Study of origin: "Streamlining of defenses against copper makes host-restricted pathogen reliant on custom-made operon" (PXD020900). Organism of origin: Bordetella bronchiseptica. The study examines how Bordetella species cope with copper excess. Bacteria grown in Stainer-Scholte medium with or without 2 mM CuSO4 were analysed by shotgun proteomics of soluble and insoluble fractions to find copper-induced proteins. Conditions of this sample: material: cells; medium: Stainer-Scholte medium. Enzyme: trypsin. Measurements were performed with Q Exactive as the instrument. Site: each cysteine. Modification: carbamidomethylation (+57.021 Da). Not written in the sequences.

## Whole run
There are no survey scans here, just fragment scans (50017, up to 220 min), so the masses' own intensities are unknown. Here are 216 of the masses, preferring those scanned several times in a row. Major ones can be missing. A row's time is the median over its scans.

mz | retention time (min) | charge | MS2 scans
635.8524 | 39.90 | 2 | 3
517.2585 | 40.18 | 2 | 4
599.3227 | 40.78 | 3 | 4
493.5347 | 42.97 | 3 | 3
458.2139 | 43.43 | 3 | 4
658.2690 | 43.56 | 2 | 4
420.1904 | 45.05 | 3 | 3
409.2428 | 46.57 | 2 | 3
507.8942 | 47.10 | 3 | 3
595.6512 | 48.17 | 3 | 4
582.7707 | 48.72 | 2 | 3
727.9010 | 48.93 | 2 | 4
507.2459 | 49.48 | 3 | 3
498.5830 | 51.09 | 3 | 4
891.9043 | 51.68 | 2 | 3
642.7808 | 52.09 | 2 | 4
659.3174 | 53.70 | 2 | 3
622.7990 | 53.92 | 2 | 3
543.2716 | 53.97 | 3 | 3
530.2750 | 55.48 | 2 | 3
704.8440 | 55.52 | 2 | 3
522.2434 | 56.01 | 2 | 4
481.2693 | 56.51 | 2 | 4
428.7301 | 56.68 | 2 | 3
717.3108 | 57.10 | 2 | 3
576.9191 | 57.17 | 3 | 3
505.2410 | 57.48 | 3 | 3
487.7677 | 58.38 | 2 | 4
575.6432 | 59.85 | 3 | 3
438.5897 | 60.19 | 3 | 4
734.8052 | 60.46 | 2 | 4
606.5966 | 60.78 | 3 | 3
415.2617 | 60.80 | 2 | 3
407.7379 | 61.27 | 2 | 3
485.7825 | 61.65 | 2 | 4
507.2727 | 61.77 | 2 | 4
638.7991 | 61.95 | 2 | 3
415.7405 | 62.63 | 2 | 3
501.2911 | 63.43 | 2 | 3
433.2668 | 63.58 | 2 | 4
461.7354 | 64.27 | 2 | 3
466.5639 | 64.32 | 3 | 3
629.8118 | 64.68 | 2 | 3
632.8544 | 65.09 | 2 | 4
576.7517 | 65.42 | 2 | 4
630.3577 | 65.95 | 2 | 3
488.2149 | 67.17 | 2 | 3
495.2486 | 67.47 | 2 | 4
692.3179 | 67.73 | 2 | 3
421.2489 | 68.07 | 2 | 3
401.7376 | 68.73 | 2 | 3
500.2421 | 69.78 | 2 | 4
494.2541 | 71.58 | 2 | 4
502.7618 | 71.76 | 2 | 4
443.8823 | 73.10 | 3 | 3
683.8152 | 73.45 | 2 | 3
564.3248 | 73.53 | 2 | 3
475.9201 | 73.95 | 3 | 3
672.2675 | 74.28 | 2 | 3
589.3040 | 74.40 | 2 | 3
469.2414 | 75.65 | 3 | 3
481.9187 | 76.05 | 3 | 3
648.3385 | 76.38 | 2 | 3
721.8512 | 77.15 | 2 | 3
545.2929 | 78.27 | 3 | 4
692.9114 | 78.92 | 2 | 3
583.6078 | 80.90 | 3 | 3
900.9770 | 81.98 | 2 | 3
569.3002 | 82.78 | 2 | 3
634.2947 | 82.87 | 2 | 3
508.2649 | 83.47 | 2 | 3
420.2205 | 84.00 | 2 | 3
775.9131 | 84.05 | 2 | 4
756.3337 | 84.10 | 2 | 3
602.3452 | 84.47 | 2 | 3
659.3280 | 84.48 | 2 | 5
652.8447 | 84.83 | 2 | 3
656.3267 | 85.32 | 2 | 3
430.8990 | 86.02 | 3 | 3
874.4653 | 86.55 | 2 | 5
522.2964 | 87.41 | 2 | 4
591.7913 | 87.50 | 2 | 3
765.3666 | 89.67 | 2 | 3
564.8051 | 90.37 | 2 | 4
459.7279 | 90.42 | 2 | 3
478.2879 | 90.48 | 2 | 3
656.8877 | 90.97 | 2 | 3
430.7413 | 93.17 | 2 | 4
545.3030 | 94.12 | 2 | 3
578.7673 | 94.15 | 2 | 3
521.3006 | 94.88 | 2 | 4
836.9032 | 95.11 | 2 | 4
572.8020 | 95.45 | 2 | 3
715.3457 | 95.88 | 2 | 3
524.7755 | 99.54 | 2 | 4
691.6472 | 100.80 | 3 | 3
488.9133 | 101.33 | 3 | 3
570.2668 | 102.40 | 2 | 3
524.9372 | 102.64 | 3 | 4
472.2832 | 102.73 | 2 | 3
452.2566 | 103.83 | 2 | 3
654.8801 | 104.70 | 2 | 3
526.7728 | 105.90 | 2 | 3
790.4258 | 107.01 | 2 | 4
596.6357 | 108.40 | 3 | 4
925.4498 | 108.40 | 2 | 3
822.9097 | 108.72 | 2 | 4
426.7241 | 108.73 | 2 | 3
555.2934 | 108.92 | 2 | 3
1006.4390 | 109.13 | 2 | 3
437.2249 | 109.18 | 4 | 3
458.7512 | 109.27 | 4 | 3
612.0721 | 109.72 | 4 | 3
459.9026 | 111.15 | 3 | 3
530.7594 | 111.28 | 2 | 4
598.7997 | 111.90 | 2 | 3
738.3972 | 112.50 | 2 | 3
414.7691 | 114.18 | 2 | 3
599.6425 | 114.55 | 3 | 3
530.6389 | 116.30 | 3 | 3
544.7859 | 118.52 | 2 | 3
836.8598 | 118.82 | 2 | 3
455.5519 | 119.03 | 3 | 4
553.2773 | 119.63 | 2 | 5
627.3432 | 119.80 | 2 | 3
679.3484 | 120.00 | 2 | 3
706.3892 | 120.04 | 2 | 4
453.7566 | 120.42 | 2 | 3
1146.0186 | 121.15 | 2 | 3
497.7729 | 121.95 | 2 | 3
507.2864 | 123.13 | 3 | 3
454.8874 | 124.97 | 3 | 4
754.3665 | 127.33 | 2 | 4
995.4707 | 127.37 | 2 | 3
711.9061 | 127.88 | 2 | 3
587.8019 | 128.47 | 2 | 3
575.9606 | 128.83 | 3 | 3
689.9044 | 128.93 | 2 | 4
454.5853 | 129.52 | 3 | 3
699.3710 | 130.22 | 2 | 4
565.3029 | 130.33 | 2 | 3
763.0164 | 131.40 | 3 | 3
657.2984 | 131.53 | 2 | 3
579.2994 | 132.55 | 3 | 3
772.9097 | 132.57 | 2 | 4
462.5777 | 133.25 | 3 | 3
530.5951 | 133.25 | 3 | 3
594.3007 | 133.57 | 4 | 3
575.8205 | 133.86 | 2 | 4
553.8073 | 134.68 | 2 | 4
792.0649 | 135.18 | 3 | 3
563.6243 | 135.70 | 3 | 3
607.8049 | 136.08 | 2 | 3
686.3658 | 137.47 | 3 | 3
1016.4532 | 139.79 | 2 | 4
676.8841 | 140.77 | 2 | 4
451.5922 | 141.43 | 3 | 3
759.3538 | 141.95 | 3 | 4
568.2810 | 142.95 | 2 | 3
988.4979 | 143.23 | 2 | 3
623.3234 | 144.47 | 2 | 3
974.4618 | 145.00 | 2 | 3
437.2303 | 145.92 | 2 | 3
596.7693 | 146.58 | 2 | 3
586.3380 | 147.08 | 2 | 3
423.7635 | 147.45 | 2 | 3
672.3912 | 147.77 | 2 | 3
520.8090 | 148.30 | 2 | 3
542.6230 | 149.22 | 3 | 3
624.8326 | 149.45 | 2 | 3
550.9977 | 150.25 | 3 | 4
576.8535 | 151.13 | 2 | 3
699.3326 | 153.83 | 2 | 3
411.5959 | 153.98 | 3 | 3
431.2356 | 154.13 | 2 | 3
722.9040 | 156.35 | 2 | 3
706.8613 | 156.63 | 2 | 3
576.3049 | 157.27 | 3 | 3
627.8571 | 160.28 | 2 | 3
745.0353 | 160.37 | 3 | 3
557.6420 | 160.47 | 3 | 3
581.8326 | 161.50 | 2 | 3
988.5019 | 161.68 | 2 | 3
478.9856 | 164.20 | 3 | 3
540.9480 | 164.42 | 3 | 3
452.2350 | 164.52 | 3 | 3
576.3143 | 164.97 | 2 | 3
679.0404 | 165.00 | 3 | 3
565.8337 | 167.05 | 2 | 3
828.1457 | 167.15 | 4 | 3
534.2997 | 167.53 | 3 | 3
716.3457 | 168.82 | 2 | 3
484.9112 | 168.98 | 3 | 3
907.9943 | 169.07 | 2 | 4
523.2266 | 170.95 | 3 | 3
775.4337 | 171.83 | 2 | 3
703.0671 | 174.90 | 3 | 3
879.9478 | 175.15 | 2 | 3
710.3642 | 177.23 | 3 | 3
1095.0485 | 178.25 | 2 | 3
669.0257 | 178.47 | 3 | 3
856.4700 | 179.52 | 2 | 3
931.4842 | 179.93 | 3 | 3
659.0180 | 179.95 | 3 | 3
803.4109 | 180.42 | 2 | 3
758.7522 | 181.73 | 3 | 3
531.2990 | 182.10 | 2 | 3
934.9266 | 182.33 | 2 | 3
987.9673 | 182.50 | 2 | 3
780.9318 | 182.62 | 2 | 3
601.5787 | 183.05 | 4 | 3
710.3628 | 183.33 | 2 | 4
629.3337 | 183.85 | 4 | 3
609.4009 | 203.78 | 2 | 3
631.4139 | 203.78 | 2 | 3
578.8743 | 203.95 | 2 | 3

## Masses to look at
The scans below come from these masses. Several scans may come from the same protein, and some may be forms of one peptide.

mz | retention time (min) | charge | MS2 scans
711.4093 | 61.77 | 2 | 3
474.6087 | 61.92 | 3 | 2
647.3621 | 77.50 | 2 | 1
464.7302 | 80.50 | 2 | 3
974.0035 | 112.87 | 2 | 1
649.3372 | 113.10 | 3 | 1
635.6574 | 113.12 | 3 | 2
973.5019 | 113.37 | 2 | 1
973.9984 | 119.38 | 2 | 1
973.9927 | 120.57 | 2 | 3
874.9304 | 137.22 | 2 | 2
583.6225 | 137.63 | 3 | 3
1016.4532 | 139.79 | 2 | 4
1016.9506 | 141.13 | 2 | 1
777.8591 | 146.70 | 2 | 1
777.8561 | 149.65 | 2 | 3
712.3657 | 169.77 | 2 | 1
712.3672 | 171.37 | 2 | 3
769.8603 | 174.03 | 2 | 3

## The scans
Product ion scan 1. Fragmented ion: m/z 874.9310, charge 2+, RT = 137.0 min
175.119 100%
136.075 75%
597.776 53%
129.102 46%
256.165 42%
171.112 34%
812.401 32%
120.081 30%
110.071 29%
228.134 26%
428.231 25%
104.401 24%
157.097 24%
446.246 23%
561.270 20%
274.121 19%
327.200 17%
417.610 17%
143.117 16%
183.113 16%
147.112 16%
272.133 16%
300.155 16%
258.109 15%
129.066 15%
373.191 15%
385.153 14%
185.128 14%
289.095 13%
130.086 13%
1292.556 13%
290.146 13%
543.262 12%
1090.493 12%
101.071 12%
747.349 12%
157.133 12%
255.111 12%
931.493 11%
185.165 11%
Likeliest peptide: VGVALDSGGFAVDDRDR [99%]
Source protein: Lipoprotein (BB1657, A0A0H3LQ47)
Peak annotations: 175.12 = y1, 290.15 = y2, 446.25 = y3, 561.27 = y4, 597.78 = y11^2+, 747.35 = y14^2+, 157.10 = b2, 256.17 = b3, 327.20 = b4, 272.13 = y2-H2O, 428.23 = y3-H2O, 543.26 = y4-H2O, 1090.49 = y10-NH3, 1292.56 = y12-NH3, 129.10 = a2, 143.12 = internal VA-CO, 157.13 = internal AL-CO, 171.11 = internal VA, 185.13 = internal AL, 228.13 = internal GVA, 300.16 = internal ALD, 120.08 = imm. F

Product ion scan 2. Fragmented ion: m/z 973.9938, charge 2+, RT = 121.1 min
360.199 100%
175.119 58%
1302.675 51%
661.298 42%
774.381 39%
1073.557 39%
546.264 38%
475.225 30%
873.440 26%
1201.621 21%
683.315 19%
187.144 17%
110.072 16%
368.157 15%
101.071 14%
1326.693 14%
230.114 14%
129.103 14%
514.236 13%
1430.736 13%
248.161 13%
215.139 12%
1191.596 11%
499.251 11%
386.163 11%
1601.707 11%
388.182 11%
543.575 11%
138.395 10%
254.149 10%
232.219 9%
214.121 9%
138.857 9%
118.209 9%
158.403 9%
Likeliest peptide: LTGSGTQTQVTVLDAN[Deamidated]GQR [98%]
Source protein: Lipoprotein (BB1657, A0A0H3LQ47)
Peak annotations: 175.12 = y1, 360.20 = y3, 475.23 = y4, 546.26 = y5, 661.30 = y6, 774.38 = y7, 873.44 = y8, 1073.56 = y10, 1201.62 = y11, 1302.68 = y12, 1430.74 = y13, 215.14 = b2, 254.15 = b3-H2O, 499.25 = b6-H2O, 187.14 = a2, 230.11 = internal TQ, 388.18 = internal GTQT, 101.07 = imm. Q

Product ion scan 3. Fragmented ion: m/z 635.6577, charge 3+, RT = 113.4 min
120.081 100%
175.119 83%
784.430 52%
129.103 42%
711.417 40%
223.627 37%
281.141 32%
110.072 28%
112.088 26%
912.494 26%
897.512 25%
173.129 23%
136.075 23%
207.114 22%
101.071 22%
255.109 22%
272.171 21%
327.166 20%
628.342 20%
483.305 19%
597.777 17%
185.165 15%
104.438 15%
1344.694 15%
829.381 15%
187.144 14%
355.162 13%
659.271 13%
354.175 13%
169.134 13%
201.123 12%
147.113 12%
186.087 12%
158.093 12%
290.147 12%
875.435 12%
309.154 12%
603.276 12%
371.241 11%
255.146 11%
Compared with scan 1, the neutral mass is about 156.10 Da heavier. Recurring here: that scan's y1, y2 and y11^2+. Moved by the same mass: that scan's b4 to 483.31 (b5 here).
Likeliest peptide: RVGVALDSGGFAVDDRDR [90%]
Source protein: Lipoprotein (BB1657, A0A0H3LQ47)
Peak annotations: 175.12 = y1, 290.15 = y2, 223.63 = y3^2+, 281.14 = y4^2+, 597.78 = y11^2+, 483.31 = b5, 711.42 = b7, 912.49 = b10, 1344.69 = b14, 158.09 = y1-NH3, 659.27 = y5-NH3, 829.38 = y7-NH3, 120.08 = b2-NH3^2+, 112.09 = imm. R-NH3
Apparently also in the isolation window: QGSVLGVQEVPR/2 at m/z 634.85, with 186.09 = b2, 272.17 = y2, 371.24 = y3, 628.34 = y5, 784.43 = y7, 897.51 = y8

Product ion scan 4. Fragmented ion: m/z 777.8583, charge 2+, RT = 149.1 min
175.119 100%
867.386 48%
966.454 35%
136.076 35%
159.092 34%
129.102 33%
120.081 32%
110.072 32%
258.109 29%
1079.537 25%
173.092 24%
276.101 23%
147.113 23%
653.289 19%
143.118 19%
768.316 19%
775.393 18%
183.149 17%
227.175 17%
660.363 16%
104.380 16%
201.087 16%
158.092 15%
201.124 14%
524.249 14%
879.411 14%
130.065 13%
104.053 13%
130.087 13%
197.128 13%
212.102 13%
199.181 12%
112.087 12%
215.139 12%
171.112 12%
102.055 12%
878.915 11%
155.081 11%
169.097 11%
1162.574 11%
Likeliest peptide: AEGAM[Oxidation]LVVDESFDR [99%]
Source protein: Lipoprotein (BB1657, A0A0H3LQ47)
Peak annotations: 175.12 = y1, 524.25 = y4, 653.29 = y5, 768.32 = y6, 867.39 = y7, 966.45 = y8, 1079.54 = y9, 201.09 = b2, 258.11 = b3, 158.09 = y1-NH3, 1162.57 = y10-CH4SO, 173.09 = a2, 276.10 = internal GAM[Oxidation], 102.06 = imm. E, 104.05 = imm. M, 112.09 = imm. R-NH3, 120.08 = imm. F

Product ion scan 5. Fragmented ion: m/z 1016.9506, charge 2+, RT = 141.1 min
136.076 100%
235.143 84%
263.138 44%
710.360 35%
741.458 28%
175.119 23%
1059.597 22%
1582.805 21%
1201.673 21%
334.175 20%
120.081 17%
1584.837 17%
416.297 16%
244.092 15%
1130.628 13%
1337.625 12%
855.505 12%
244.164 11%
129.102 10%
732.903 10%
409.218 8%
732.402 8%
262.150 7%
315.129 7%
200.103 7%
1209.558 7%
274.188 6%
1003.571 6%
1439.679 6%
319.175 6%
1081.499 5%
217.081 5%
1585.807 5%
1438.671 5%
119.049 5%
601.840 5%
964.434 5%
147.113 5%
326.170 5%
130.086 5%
Likeliest peptide: YVDTDTGAQNEQPGFFSR via the M+1 peak [85%]; else none of these [15%]
Source protein: Lipoprotein (BB1657, A0A0H3LQ47)
Peak annotations: 175.12 = y1, 262.15 = y2, 409.22 = y3, 710.36 = y6, 1081.50 = y9, 1209.56 = y10, 1337.63 = y12, 1438.67 = y13, 263.14 = b2, 235.14 = a2, 200.10 = internal AQ, 217.08 = internal DT, 244.09 = internal NE, 120.08 = imm. F, 136.08 = imm. Y, 1439.68 = y13 iso1

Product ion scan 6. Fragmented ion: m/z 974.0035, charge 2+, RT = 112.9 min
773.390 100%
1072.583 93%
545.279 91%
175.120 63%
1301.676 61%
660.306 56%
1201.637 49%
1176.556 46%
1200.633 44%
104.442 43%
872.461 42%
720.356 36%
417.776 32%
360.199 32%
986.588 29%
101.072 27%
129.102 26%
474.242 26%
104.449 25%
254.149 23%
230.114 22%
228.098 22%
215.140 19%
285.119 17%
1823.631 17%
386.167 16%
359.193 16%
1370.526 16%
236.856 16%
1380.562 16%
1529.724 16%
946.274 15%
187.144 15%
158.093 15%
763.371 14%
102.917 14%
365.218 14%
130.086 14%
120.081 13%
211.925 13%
Likeliest peptide: LTGSGTQTQVTVLDANGQR via the M+1 peak [99%]
Source protein: Lipoprotein (BB1657, A0A0H3LQ47)
Peak annotations: 175.12 = y1, 360.20 = y3, 474.24 = y4, 545.28 = y5, 660.31 = y6, 773.39 = y7, 872.46 = y8, 1072.58 = y10, 1200.63 = y11, 1301.68 = y12, 215.14 = b2, 359.19 = b4, 158.09 = y1-NH3, 254.15 = b3-H2O, 187.14 = a2, 230.11 = internal TQ, 101.07 = imm. Q, 1201.64 = y11 iso1

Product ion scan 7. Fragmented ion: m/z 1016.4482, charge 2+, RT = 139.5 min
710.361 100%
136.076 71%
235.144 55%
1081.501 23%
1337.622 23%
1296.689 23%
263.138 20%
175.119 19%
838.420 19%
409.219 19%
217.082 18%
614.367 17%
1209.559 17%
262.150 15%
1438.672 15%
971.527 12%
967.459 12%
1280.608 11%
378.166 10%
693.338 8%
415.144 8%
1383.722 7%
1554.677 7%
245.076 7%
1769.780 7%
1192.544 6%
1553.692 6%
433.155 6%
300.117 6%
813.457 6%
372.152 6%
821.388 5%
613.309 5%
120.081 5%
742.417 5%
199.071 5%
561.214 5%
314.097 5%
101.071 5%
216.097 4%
Likeliest peptide: YVDTDTGAQNEQPGFFSR [90%]
Source protein: Lipoprotein (BB1657, A0A0H3LQ47)
Peak annotations: 175.12 = y1, 262.15 = y2, 409.22 = y3, 613.31 = y5, 710.36 = y6, 838.42 = y7, 967.46 = y8, 1081.50 = y9, 1209.56 = y10, 1280.61 = y11, 1337.62 = y12, 1438.67 = y13, 1553.69 = y14, 1769.78 = y16, 263.14 = b2, 378.17 = b3, 693.34 = y6-NH3, 821.39 = y7-NH3, 1192.54 = y10-NH3, 235.14 = a2, 199.07 = internal DT-H2O, 217.08 = internal DT, 372.15 = internal QNE, 101.07 = imm. Q, 120.08 = imm. F, 136.08 = imm. Y
Apparently also in the isolation window: DETSNTSPDISAAQPASALR/2 at m/z 1015.98, with 245.08 = b2, 433.16 = b4, 742.42 = y7, 813.46 = y8, 971.53 = y10, 1296.69 = y13, 1383.72 = y14

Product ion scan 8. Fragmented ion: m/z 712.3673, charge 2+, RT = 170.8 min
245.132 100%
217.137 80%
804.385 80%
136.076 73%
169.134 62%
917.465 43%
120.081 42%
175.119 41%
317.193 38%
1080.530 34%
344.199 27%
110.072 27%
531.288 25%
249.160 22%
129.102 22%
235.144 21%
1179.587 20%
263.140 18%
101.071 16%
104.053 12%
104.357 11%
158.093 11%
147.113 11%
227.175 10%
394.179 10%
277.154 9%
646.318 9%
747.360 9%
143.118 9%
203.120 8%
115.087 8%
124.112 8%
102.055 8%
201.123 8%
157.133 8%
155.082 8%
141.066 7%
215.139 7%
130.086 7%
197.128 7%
Likeliest peptide: LMVYLGTDVDAAR [99%]
Source protein: Lipoprotein (BB1657, A0A0H3LQ47)
Peak annotations: 175.12 = y1, 317.19 = y3, 531.29 = y5, 646.32 = y6, 747.36 = y7, 804.39 = y8, 917.47 = y9, 1080.53 = y10, 245.13 = b2, 344.20 = b3, 158.09 = y1-NH3, 394.18 = y8-NH3^2+, 217.14 = a2, 235.14 = internal VY-CO, 249.16 = internal YL-CO, 263.14 = internal VY, 277.15 = internal YL, 104.05 = imm. M, 136.08 = imm. Y

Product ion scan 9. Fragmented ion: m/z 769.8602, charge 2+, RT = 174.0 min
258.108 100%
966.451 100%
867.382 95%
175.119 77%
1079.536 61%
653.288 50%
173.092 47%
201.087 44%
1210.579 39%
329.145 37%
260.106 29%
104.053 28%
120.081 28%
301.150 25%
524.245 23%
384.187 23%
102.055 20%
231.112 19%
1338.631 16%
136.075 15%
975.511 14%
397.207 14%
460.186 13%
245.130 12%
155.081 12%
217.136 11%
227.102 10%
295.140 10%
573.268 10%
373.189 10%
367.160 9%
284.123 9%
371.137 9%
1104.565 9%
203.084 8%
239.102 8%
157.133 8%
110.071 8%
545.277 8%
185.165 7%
Compared with scan 4, this peptide measures about 16.00 Da lighter. The peaks in common include that scan's b2, b3, y1, y4, y5, y7, y8 and y9.
Likeliest peptide: AEGAMLVVDESFDR [99%]
Source protein: Lipoprotein (BB1657, A0A0H3LQ47)
Peak annotations: 175.12 = y1, 524.25 = y4, 653.29 = y5, 867.38 = y7, 966.45 = y8, 1079.54 = y9, 1210.58 = y10, 1338.63 = y12, 201.09 = b2, 258.11 = b3, 329.15 = b4, 460.19 = b5, 573.27 = b6, 173.09 = a2, 301.15 = a4, 545.28 = a6, 203.08 = internal AM, 217.14 = internal ML-CO, 245.13 = internal ML, 260.11 = internal GAM, 373.19 = internal GAML, 102.06 = imm. E, 104.05 = imm. M, 120.08 = imm. F

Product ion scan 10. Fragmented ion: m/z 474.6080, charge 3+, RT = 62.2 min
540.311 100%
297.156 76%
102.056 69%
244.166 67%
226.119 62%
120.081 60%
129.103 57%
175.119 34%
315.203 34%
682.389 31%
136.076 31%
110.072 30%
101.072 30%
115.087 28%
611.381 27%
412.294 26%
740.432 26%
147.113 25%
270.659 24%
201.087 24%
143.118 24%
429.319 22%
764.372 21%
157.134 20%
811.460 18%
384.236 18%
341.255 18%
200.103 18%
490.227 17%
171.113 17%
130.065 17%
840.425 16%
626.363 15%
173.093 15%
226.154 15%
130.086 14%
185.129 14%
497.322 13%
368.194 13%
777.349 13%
Likeliest peptide: KLVAQAEAAPQAPK [99%]
Source protein: Lipoprotein (BB1657, A0A0H3LQ47)
Peak annotations: 147.11 = y1, 244.17 = y2, 315.20 = y3, 540.31 = y5, 270.66 = y5^2+, 682.39 = y7, 341.26 = b3, 412.29 = b4, 740.43 = b7, 811.46 = b8, 129.10 = y1-H2O, 130.09 = y1-NH3, 226.15 = y2-H2O, 297.16 = internal APQ, 368.19 = internal AAPQ, 101.07 = imm. Q, 102.06 = imm. E

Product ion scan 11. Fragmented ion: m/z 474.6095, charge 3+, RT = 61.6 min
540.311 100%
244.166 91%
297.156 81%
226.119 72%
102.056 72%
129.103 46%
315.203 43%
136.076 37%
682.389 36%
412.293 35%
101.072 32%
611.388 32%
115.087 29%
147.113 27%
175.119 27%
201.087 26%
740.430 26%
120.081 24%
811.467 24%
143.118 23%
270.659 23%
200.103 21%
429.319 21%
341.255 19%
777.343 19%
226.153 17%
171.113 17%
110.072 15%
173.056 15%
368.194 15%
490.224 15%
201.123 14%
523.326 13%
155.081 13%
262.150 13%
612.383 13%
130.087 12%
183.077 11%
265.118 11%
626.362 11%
Same precursor as scan 10. Shared peaks include that scan's b7, b8, y1, y2, y3, y5, y5^2+ and y7.
Likeliest peptide: KLVAQAEAAPQAPK [99%]
Source protein: Lipoprotein (BB1657, A0A0H3LQ47)
Peak annotations: 147.11 = y1, 244.17 = y2, 315.20 = y3, 540.31 = y5, 270.66 = y5^2+, 682.39 = y7, 341.26 = b3, 412.29 = b4, 611.39 = b6, 740.43 = b7, 811.47 = b8, 129.10 = y1-H2O, 130.09 = y1-NH3, 226.15 = y2-H2O, 262.15 = y5-NH3^2+, 523.33 = b5-NH3, 143.12 = internal VA-CO, 171.11 = internal VA, 183.08 = internal AE-H2O, 200.10 = internal AQ, 201.09 = internal AE, 226.12 = internal PQ, 297.16 = internal APQ, 368.19 = internal AAPQ, 101.07 = imm. Q, 102.06 = imm. E

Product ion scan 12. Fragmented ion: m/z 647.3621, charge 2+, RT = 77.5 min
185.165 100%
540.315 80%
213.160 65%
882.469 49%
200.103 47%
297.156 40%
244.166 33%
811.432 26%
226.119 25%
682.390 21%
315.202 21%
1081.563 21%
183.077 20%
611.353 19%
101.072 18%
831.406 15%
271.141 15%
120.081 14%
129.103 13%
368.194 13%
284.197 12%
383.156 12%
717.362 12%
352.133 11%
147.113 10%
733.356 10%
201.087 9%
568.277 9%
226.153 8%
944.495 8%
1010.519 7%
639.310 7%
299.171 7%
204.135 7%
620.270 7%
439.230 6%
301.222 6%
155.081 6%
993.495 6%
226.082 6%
Against scan 10, this peptide measures about 128.09 Da lighter. Recurring here: scan 10's y1, y2, y3, y5 and y7. Shifted by that mass: that scan's b3 to 213.16 (b2 here), b4 to 284.20 (b3 here).
Likeliest peptide: LVAQAEAAPQAPK [99%]
Source protein: Lipoprotein (BB1657, A0A0H3LQ47)
Peak annotations: 147.11 = y1, 244.17 = y2, 315.20 = y3, 540.32 = y5, 611.35 = y6, 682.39 = y7, 811.43 = y8, 882.47 = y9, 1010.52 = y10, 1081.56 = y11, 213.16 = b2, 284.20 = b3, 129.10 = y1-H2O, 993.50 = y10-NH3, 185.17 = a2, 183.08 = internal AE-H2O, 200.10 = internal AQ, 201.09 = internal AE, 226.12 = internal PQ, 271.14 = internal AQA, 297.16 = internal APQ, 299.17 = internal VAQ, 368.19 = internal AAPQ, 101.07 = imm. Q
Apparently also in the isolation window: FGM[Oxidation]INGVQNGSR/2 at m/z 648.31, with 352.13 = b3, 717.36 = y7, 831.41 = y8, 944.50 = y9

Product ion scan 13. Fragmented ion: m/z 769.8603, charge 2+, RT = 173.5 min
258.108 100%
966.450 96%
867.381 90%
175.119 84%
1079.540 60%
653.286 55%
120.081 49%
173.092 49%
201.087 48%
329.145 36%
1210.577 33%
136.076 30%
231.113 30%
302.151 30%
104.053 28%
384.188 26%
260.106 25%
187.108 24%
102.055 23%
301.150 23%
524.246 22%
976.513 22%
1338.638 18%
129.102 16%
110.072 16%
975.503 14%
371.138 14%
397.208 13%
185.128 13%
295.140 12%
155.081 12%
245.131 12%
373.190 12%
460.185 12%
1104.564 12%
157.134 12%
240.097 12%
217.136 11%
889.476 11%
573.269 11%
The same precursor as scan 9. The peaks in common include that scan's y1, y4, y5, y7, y8, y9, y10 and y12.
Likeliest peptide: AEGAMLVVDESFDR [99%]
Source protein: Lipoprotein (BB1657, A0A0H3LQ47)
Peak annotations: 175.12 = y1, 524.25 = y4, 653.29 = y5, 867.38 = y7, 966.45 = y8, 1079.54 = y9, 1210.58 = y10, 1338.64 = y12, 201.09 = b2, 258.11 = b3, 329.15 = b4, 460.19 = b5, 573.27 = b6, 240.10 = b3-H2O, 173.09 = a2, 301.15 = a4, 217.14 = internal ML-CO, 245.13 = internal ML, 260.11 = internal GAM, 373.19 = internal GAML, 102.06 = imm. E, 104.05 = imm. M, 120.08 = imm. F

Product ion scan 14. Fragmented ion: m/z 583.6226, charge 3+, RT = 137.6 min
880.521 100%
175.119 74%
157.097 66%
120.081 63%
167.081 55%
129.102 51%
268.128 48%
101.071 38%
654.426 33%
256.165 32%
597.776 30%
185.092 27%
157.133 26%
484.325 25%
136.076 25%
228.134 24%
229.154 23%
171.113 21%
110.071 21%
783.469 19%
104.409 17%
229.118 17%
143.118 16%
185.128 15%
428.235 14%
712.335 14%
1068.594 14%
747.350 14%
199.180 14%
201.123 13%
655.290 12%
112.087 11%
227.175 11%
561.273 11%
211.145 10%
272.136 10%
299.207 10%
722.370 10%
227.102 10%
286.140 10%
The same neutral mass as scan 1, in a different charge state. Recurring here: that scan's b2, b3, y1, y4, y11^2+ and y14^2+.
Likeliest peptide: VGVALDSGGFAVDDRDR [90%]
Source protein: Lipoprotein (BB1657, A0A0H3LQ47)
Peak annotations: 175.12 = y1, 561.27 = y4, 597.78 = y11^2+, 655.29 = y12^2+, 747.35 = y14^2+, 157.10 = b2, 256.17 = b3, 272.14 = y2-H2O, 428.24 = y3-H2O, 129.10 = a2, 228.13 = internal GVA, 286.14 = internal AVD, 112.09 = imm. R-NH3, 120.08 = imm. F

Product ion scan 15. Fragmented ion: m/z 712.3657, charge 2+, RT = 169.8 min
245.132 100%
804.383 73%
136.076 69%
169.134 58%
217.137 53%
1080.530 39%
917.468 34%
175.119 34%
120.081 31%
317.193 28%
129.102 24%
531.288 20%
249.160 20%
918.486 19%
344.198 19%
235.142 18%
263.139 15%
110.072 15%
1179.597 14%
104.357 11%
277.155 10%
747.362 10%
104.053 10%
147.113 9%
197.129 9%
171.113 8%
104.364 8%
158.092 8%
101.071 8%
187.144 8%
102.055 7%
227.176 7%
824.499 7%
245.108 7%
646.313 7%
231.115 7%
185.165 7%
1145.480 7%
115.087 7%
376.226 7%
Same precursor as scan 8. Recurring here: scan 8's y1, y3, y5, y6, y7, y8, y9 and y10.
Likeliest peptide: LMVYLGTDVDAAR [99%]
Source protein: Lipoprotein (BB1657, A0A0H3LQ47)
Peak annotations: 175.12 = y1, 317.19 = y3, 531.29 = y5, 646.31 = y6, 747.36 = y7, 804.38 = y8, 917.47 = y9, 1080.53 = y10, 1179.60 = y11, 245.13 = b2, 344.20 = b3, 158.09 = y1-NH3, 217.14 = a2, 171.11 = internal LG, 231.12 = internal MV, 235.14 = internal VY-CO, 249.16 = internal YL-CO, 263.14 = internal VY, 277.16 = internal YL, 104.05 = imm. M, 136.08 = imm. Y

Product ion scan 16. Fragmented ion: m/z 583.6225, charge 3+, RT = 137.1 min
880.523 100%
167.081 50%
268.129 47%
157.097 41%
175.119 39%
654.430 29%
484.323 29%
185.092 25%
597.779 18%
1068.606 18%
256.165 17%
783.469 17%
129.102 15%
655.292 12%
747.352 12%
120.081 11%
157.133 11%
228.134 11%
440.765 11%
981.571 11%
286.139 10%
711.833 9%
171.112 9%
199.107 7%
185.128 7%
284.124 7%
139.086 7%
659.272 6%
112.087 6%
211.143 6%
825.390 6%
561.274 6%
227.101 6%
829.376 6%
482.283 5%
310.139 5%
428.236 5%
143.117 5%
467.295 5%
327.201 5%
Same precursor as scan 14. Shared peaks include that scan's b2, b3, y1, y4, y11^2+, y12^2+ and y14^2+.
Likeliest peptide: VGVALDSGGFAVDDRDR [99%]
Source protein: Lipoprotein (BB1657, A0A0H3LQ47)
Peak annotations: 175.12 = y1, 561.27 = y4, 597.78 = y11^2+, 655.29 = y12^2+, 711.83 = y13^2+, 747.35 = y14^2+, 825.39 = y16^2+, 157.10 = b2, 256.17 = b3, 327.20 = b4, 428.24 = y3-H2O, 659.27 = y5-NH3, 829.38 = y7-NH3, 139.09 = b2-H2O, 129.10 = a2, 228.13 = internal GVA, 286.14 = internal AVD, 112.09 = imm. R-NH3, 120.08 = imm. F

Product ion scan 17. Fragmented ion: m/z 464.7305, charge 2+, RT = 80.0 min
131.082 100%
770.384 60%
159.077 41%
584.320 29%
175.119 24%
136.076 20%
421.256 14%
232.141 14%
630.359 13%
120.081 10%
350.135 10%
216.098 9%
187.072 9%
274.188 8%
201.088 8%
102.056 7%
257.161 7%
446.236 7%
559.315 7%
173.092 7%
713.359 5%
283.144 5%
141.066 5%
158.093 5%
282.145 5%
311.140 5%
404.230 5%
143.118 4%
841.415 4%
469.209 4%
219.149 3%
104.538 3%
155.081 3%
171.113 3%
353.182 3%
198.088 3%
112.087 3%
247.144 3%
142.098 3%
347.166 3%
Likeliest peptide: SAGEYFVR [99%]
Source protein: Lipoprotein (BB1657, A0A0H3LQ47)
Peak annotations: 175.12 = y1, 274.19 = y2, 421.26 = y3, 584.32 = y4, 713.36 = y5, 770.38 = y6, 841.42 = y7, 159.08 = b2, 216.10 = b3, 158.09 = y1-NH3, 257.16 = y2-NH3, 404.23 = y3-NH3, 141.07 = b2-H2O, 198.09 = b3-H2O, 131.08 = a2, 187.07 = internal GE, 219.15 = internal FV-CO, 247.14 = internal FV, 283.14 = internal YF-CO, 311.14 = internal YF, 350.14 = internal GEY, 102.06 = imm. E, 112.09 = imm. R-NH3, 120.08 = imm. F, 136.08 = imm. Y

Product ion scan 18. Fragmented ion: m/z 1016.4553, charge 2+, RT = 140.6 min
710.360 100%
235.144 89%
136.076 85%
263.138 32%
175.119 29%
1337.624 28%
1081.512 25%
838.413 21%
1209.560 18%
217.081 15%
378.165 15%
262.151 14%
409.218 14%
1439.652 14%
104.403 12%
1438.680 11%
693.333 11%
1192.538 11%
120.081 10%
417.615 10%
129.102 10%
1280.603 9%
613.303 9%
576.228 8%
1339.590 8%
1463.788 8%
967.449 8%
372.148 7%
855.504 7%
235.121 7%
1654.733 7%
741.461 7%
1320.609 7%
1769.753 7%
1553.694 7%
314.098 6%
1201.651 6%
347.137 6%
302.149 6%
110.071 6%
The same precursor as scan 7. Shared peaks include scan 7's y8, y9, y10, y11, y12, y13, y14 and y16.
Likeliest peptide: YVDTDTGAQNEQPGFFSR [99%]
Source protein: Lipoprotein (BB1657, A0A0H3LQ47)
Peak annotations: 175.12 = y1, 262.15 = y2, 409.22 = y3, 613.30 = y5, 710.36 = y6, 838.41 = y7, 967.45 = y8, 1081.51 = y9, 1209.56 = y10, 1280.60 = y11, 1337.62 = y12, 1438.68 = y13, 1553.69 = y14, 1654.73 = y15, 1769.75 = y16, 263.14 = b2, 378.17 = b3, 693.33 = y6-NH3, 1192.54 = y10-NH3, 1320.61 = y12-NH3, 576.23 = b5-H2O, 235.14 = a2, 217.08 = internal DT, 302.15 = internal PGF, 372.15 = internal QNE, 120.08 = imm. F, 136.08 = imm. Y

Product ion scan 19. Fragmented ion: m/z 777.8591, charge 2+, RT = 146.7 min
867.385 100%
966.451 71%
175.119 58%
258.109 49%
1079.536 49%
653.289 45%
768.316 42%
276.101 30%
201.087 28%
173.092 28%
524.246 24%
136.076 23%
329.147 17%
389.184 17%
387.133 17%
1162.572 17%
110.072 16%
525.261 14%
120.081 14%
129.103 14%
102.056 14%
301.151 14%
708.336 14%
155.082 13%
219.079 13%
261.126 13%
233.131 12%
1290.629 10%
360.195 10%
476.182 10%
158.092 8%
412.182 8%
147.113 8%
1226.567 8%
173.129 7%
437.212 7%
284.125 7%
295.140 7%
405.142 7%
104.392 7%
Same precursor as scan 4, but 2 min earlier. Shared peaks include scan 4's b3, y1, y4, y5, y6, y7, y8 and y9.
Likeliest peptide: AEGAM[Oxidation]LVVDESFDR [99%]
Source protein: Lipoprotein (BB1657, A0A0H3LQ47)
Peak annotations: 175.12 = y1, 437.21 = y3, 524.25 = y4, 653.29 = y5, 768.32 = y6, 867.39 = y7, 966.45 = y8, 1079.54 = y9, 1226.57 = y10, 201.09 = b2, 258.11 = b3, 329.15 = b4, 476.18 = b5, 158.09 = y1-NH3, 1162.57 = y10-CH4SO, 1290.63 = y12-CH4SO, 412.18 = b5-CH4SO, 173.09 = a2, 301.15 = a4, 219.08 = internal AM[Oxidation], 233.13 = internal M[Oxidation]L-CO, 261.13 = internal M[Oxidation]L, 276.10 = internal GAM[Oxidation], 360.20 = internal M[Oxidation]LV, 389.18 = internal GAM[Oxidation]L, 405.14 = internal EGAM[Oxidation], 102.06 = imm. E, 120.08 = imm. F

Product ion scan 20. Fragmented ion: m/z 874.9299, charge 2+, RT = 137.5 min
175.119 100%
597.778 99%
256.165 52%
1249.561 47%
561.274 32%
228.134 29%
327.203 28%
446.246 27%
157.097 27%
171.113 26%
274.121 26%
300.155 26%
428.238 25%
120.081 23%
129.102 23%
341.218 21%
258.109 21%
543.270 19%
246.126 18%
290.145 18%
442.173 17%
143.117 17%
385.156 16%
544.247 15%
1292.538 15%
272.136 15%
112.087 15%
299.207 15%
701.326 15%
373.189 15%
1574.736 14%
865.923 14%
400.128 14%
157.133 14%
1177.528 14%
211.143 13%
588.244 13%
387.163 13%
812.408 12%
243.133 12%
The same neutral mass as scan 16, in a different charge state and at about the same time. The peaks in common include that scan's b2, b3, b4, y1, y4 and y11^2+.
Likeliest peptide: VGVALDSGGFAVDDRDR [99%]
Source protein: Lipoprotein (BB1657, A0A0H3LQ47)
Peak annotations: 175.12 = y1, 290.15 = y2, 446.25 = y3, 561.27 = y4, 597.78 = y11^2+, 157.10 = b2, 256.17 = b3, 327.20 = b4, 1574.74 = b16, 272.14 = y2-H2O, 428.24 = y3-H2O, 544.25 = y4-NH3, 1177.53 = y11-NH3, 1292.54 = y12-NH3, 129.10 = a2, 299.21 = a4, 865.92 = p-H2O^2+, 143.12 = internal VA-CO, 171.11 = internal VA, 228.13 = internal GVA, 300.16 = internal ALD, 341.22 = internal GVAL, 387.16 = internal DDR, 112.09 = imm. R-NH3, 120.08 = imm. F

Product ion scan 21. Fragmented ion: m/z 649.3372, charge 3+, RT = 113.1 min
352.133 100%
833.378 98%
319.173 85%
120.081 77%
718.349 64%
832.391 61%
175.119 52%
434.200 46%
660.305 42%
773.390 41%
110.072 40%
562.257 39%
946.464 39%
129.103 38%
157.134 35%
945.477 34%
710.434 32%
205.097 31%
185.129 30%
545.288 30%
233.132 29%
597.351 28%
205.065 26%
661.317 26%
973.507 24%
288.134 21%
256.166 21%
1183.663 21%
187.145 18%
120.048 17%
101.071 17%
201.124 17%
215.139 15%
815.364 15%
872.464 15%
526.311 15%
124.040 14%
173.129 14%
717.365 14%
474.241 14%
Compared with scan 2, the neutral mass is about 0.98 Da lighter. The peaks in common include scan 2's b2 and y1. Moved by the same mass: scan 2's y4 to 474.24, y5 to 545.29, y6 to 660.31, y7 to 773.39, y8 to 872.46.
Likeliest peptide: LTGSGTQTQVTVLDANGQR [90%]
Source protein: Lipoprotein (BB1657, A0A0H3LQ47)
Peak annotations: 175.12 = y1, 474.24 = y4, 545.29 = y5, 660.31 = y6, 773.39 = y7, 872.46 = y8, 215.14 = b2, 973.51 = b10, 187.15 = a2, 101.07 = imm. Q
Apparently also in the isolation window: ALAAHGLKPGGYVLATIHR/3 at m/z 649.04, with 185.13 = b2, 256.17 = b3, 526.31 = y4, 597.35 = y5, 710.43 = y6, 1183.66 = y11

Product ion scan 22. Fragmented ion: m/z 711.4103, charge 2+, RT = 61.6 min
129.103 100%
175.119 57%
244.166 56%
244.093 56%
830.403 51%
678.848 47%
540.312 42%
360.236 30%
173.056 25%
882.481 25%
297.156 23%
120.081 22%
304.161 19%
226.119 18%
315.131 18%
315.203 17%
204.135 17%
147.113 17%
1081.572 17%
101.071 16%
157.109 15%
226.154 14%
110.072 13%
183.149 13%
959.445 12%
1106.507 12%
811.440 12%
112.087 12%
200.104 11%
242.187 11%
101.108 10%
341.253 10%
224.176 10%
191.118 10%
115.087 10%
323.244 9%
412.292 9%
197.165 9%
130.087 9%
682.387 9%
Same neutral mass as scan 11, in a different charge state and at about the same time. Shared peaks include scan 11's b3, b4, y1, y2, y3, y5 and y7.
Likeliest peptide: KLVAQAEAAPQAPK [99%]
Source protein: Lipoprotein (BB1657, A0A0H3LQ47)
Peak annotations: 147.11 = y1, 244.17 = y2, 315.20 = y3, 540.31 = y5, 682.39 = y7, 811.44 = y8, 882.48 = y9, 1081.57 = y11, 242.19 = b2, 341.25 = b3, 412.29 = b4, 129.10 = y1-H2O, 130.09 = y1-NH3, 226.15 = y2-H2O, 224.18 = b2-H2O, 323.24 = b3-H2O, 101.11 = a1, 297.16 = internal APQ, 101.07 = imm. Q

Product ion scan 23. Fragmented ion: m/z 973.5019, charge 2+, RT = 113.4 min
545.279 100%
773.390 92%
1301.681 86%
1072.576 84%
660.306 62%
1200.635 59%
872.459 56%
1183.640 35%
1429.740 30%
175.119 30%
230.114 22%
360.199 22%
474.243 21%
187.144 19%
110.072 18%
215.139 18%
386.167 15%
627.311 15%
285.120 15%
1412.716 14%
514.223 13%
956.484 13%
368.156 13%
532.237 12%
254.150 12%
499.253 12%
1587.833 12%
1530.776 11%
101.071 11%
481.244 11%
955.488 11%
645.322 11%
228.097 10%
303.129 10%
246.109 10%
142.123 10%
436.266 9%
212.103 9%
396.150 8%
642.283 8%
Same neutral mass as scan 21, at another charge and at about the same time. Shared peaks include that scan's b2, y1, y4, y5, y6, y7 and y8.
Likeliest peptide: LTGSGTQTQVTVLDANGQR [99%]
Source protein: Lipoprotein (BB1657, A0A0H3LQ47)
Peak annotations: 175.12 = y1, 360.20 = y3, 474.24 = y4, 545.28 = y5, 660.31 = y6, 773.39 = y7, 872.46 = y8, 1072.58 = y10, 1200.64 = y11, 1301.68 = y12, 1429.74 = y13, 1530.78 = y14, 215.14 = b2, 645.32 = b7, 1412.72 = y13-NH3, 254.15 = b3-H2O, 499.25 = b6-H2O, 627.31 = b7-H2O, 955.49 = b10-H2O, 187.14 = a2, 212.10 = internal TQ-H2O, 228.10 = internal TGS-H2O, 230.11 = internal TQ, 246.11 = internal TGS, 303.13 = internal TGSG, 101.07 = imm. Q, 956.48 = b10-H2O iso1

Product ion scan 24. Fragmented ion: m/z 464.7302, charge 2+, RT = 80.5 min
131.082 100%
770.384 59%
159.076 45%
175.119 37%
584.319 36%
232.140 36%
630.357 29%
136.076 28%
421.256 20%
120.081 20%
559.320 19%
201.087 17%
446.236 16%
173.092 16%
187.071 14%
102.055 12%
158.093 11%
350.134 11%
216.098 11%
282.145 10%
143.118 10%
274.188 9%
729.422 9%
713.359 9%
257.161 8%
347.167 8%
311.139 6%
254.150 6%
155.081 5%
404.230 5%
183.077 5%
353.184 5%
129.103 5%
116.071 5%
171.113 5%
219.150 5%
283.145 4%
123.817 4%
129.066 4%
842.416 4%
Same precursor as scan 17. The peaks in common include scan 17's b2, b3, y1, y2, y3, y4, y5 and y6.
Likeliest peptide: SAGEYFVR [99%]
Source protein: Lipoprotein (BB1657, A0A0H3LQ47)
Peak annotations: 175.12 = y1, 274.19 = y2, 421.26 = y3, 584.32 = y4, 713.36 = y5, 770.38 = y6, 159.08 = b2, 216.10 = b3, 158.09 = y1-NH3, 257.16 = y2-NH3, 404.23 = y3-NH3, 131.08 = a2, 129.07 = internal AG, 187.07 = internal GE, 283.15 = internal YF-CO, 311.14 = internal YF, 350.13 = internal GEY, 102.06 = imm. E, 120.08 = imm. F, 136.08 = imm. Y

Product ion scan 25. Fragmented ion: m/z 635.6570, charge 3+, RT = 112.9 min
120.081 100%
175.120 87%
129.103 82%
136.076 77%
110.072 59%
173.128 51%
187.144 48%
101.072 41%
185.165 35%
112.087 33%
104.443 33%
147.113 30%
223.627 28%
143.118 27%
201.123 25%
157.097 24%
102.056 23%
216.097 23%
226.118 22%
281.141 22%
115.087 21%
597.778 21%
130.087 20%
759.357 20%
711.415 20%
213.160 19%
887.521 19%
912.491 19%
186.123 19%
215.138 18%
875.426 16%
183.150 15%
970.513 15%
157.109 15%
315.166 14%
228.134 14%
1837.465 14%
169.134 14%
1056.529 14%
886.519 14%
Same precursor as scan 3. The peaks in common include scan 3's b7, b10, y1, y3^2+, y4^2+ and y11^2+.
Likeliest peptide: RVGVALDSGGFAVDDRDR [90%]
Source protein: Lipoprotein (BB1657, A0A0H3LQ47)
Peak annotations: 175.12 = y1, 223.63 = y3^2+, 281.14 = y4^2+, 597.78 = y11^2+, 711.42 = b7, 912.49 = b10, 157.11 = y1-H2O, 120.08 = b2-NH3^2+, 228.13 = internal GVA, 112.09 = imm. R-NH3

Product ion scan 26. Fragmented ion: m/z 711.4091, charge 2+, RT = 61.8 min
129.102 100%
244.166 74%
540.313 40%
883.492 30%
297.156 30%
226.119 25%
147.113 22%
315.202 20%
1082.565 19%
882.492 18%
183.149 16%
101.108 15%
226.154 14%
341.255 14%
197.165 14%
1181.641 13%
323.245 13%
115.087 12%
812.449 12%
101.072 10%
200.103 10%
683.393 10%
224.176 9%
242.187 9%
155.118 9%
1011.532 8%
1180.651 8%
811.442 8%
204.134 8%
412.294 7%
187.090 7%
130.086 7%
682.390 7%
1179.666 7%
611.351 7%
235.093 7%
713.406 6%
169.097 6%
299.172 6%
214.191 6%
The same neutral mass as scan 10, in a different charge state and at about the same time. The peaks in common include scan 10's b3, b4, y1, y2, y3, y5 and y7.
Likeliest peptide: KLVAQAEAAPQAPK [99%]
Source protein: Lipoprotein (BB1657, A0A0H3LQ47)
Peak annotations: 147.11 = y1, 244.17 = y2, 315.20 = y3, 540.31 = y5, 611.35 = y6, 682.39 = y7, 242.19 = b2, 341.26 = b3, 412.29 = b4, 129.10 = y1-H2O, 130.09 = y1-NH3, 226.15 = y2-H2O, 224.18 = b2-H2O, 323.25 = b3-H2O, 101.11 = a1, 214.19 = a2, 169.10 = internal AP, 200.10 = internal AQ, 226.12 = internal PQ, 297.16 = internal APQ, 299.17 = internal VAQ, 101.07 = imm. Q

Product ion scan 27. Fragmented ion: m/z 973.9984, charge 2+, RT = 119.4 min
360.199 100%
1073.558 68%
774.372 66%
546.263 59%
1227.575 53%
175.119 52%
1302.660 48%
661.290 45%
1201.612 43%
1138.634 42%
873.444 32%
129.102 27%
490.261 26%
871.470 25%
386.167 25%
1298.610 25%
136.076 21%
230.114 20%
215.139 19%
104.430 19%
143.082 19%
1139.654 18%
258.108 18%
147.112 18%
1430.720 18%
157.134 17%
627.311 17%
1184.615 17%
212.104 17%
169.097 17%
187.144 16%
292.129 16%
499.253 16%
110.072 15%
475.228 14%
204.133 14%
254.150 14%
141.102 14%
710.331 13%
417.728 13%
Same precursor as scan 2, but 2 min earlier. The peaks in common include that scan's y5, y6, y7, y8, y10, y11, y12 and y13.
Likeliest peptide: LTGSGTQTQVTVLDAN[Deamidated]GQR [98%]
Source protein: Lipoprotein (BB1657, A0A0H3LQ47)
Peak annotations: 175.12 = y1, 360.20 = y3, 475.23 = y4, 546.26 = y5, 661.29 = y6, 774.37 = y7, 873.44 = y8, 1073.56 = y10, 1201.61 = y11, 1302.66 = y12, 1430.72 = y13, 215.14 = b2, 254.15 = b3-H2O, 499.25 = b6-H2O, 627.31 = b7-H2O, 187.14 = a2, 212.10 = internal TQ-H2O, 230.11 = internal TQ

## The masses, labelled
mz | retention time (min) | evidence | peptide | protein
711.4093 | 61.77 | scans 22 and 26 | KLVAQAEAAPQAPK | Lipoprotein (A0A0H3LQ47)
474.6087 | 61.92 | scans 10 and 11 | KLVAQAEAAPQAPK | Lipoprotein (A0A0H3LQ47)
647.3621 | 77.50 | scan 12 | LVAQAEAAPQAPK | Lipoprotein (A0A0H3LQ47)
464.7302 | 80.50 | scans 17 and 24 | SAGEYFVR | Lipoprotein (A0A0H3LQ47)
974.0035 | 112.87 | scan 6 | LTGSGTQTQVTVLDANGQR via the M+1 peak | Lipoprotein (A0A0H3LQ47)
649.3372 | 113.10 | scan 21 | LTGSGTQTQVTVLDANGQR | Lipoprotein (A0A0H3LQ47)
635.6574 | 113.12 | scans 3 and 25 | RVGVALDSGGFAVDDRDR | Lipoprotein (A0A0H3LQ47)
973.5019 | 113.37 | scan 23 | LTGSGTQTQVTVLDANGQR | Lipoprotein (A0A0H3LQ47)
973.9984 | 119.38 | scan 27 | LTGSGTQTQVTVLDAN[Deamidated]GQR | Lipoprotein (A0A0H3LQ47)
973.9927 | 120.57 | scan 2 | LTGSGTQTQVTVLDAN[Deamidated]GQR | Lipoprotein (A0A0H3LQ47)
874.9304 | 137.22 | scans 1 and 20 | VGVALDSGGFAVDDRDR | Lipoprotein (A0A0H3LQ47)
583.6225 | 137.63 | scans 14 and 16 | VGVALDSGGFAVDDRDR | Lipoprotein (A0A0H3LQ47)
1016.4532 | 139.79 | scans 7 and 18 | YVDTDTGAQNEQPGFFSR | Lipoprotein (A0A0H3LQ47)
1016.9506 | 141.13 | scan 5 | YVDTDTGAQNEQPGFFSR via the M+1 peak | Lipoprotein (A0A0H3LQ47)
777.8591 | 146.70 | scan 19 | AEGAM[Oxidation]LVVDESFDR | Lipoprotein (A0A0H3LQ47)
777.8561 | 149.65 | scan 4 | AEGAM[Oxidation]LVVDESFDR | Lipoprotein (A0A0H3LQ47)
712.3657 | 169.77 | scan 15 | LMVYLGTDVDAAR | Lipoprotein (A0A0H3LQ47)
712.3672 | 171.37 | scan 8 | LMVYLGTDVDAAR | Lipoprotein (A0A0H3LQ47)
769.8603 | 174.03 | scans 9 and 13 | AEGAMLVVDESFDR | Lipoprotein (A0A0H3LQ47)

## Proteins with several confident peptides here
- Scans 1, 2, 3, 4, 5, 6, 7, 8, 9, 10, 11, 12, 13, 14, 15, 16, 17, 18, 19, 20, 21, 22, 23, 24, 25, 26 and 27: 9 peptides of Lipoprotein (BB1657, A0A0H3LQ47). These scans cover residues 230-256, 262-275, 279-322 and 339-357 of its 375 residues.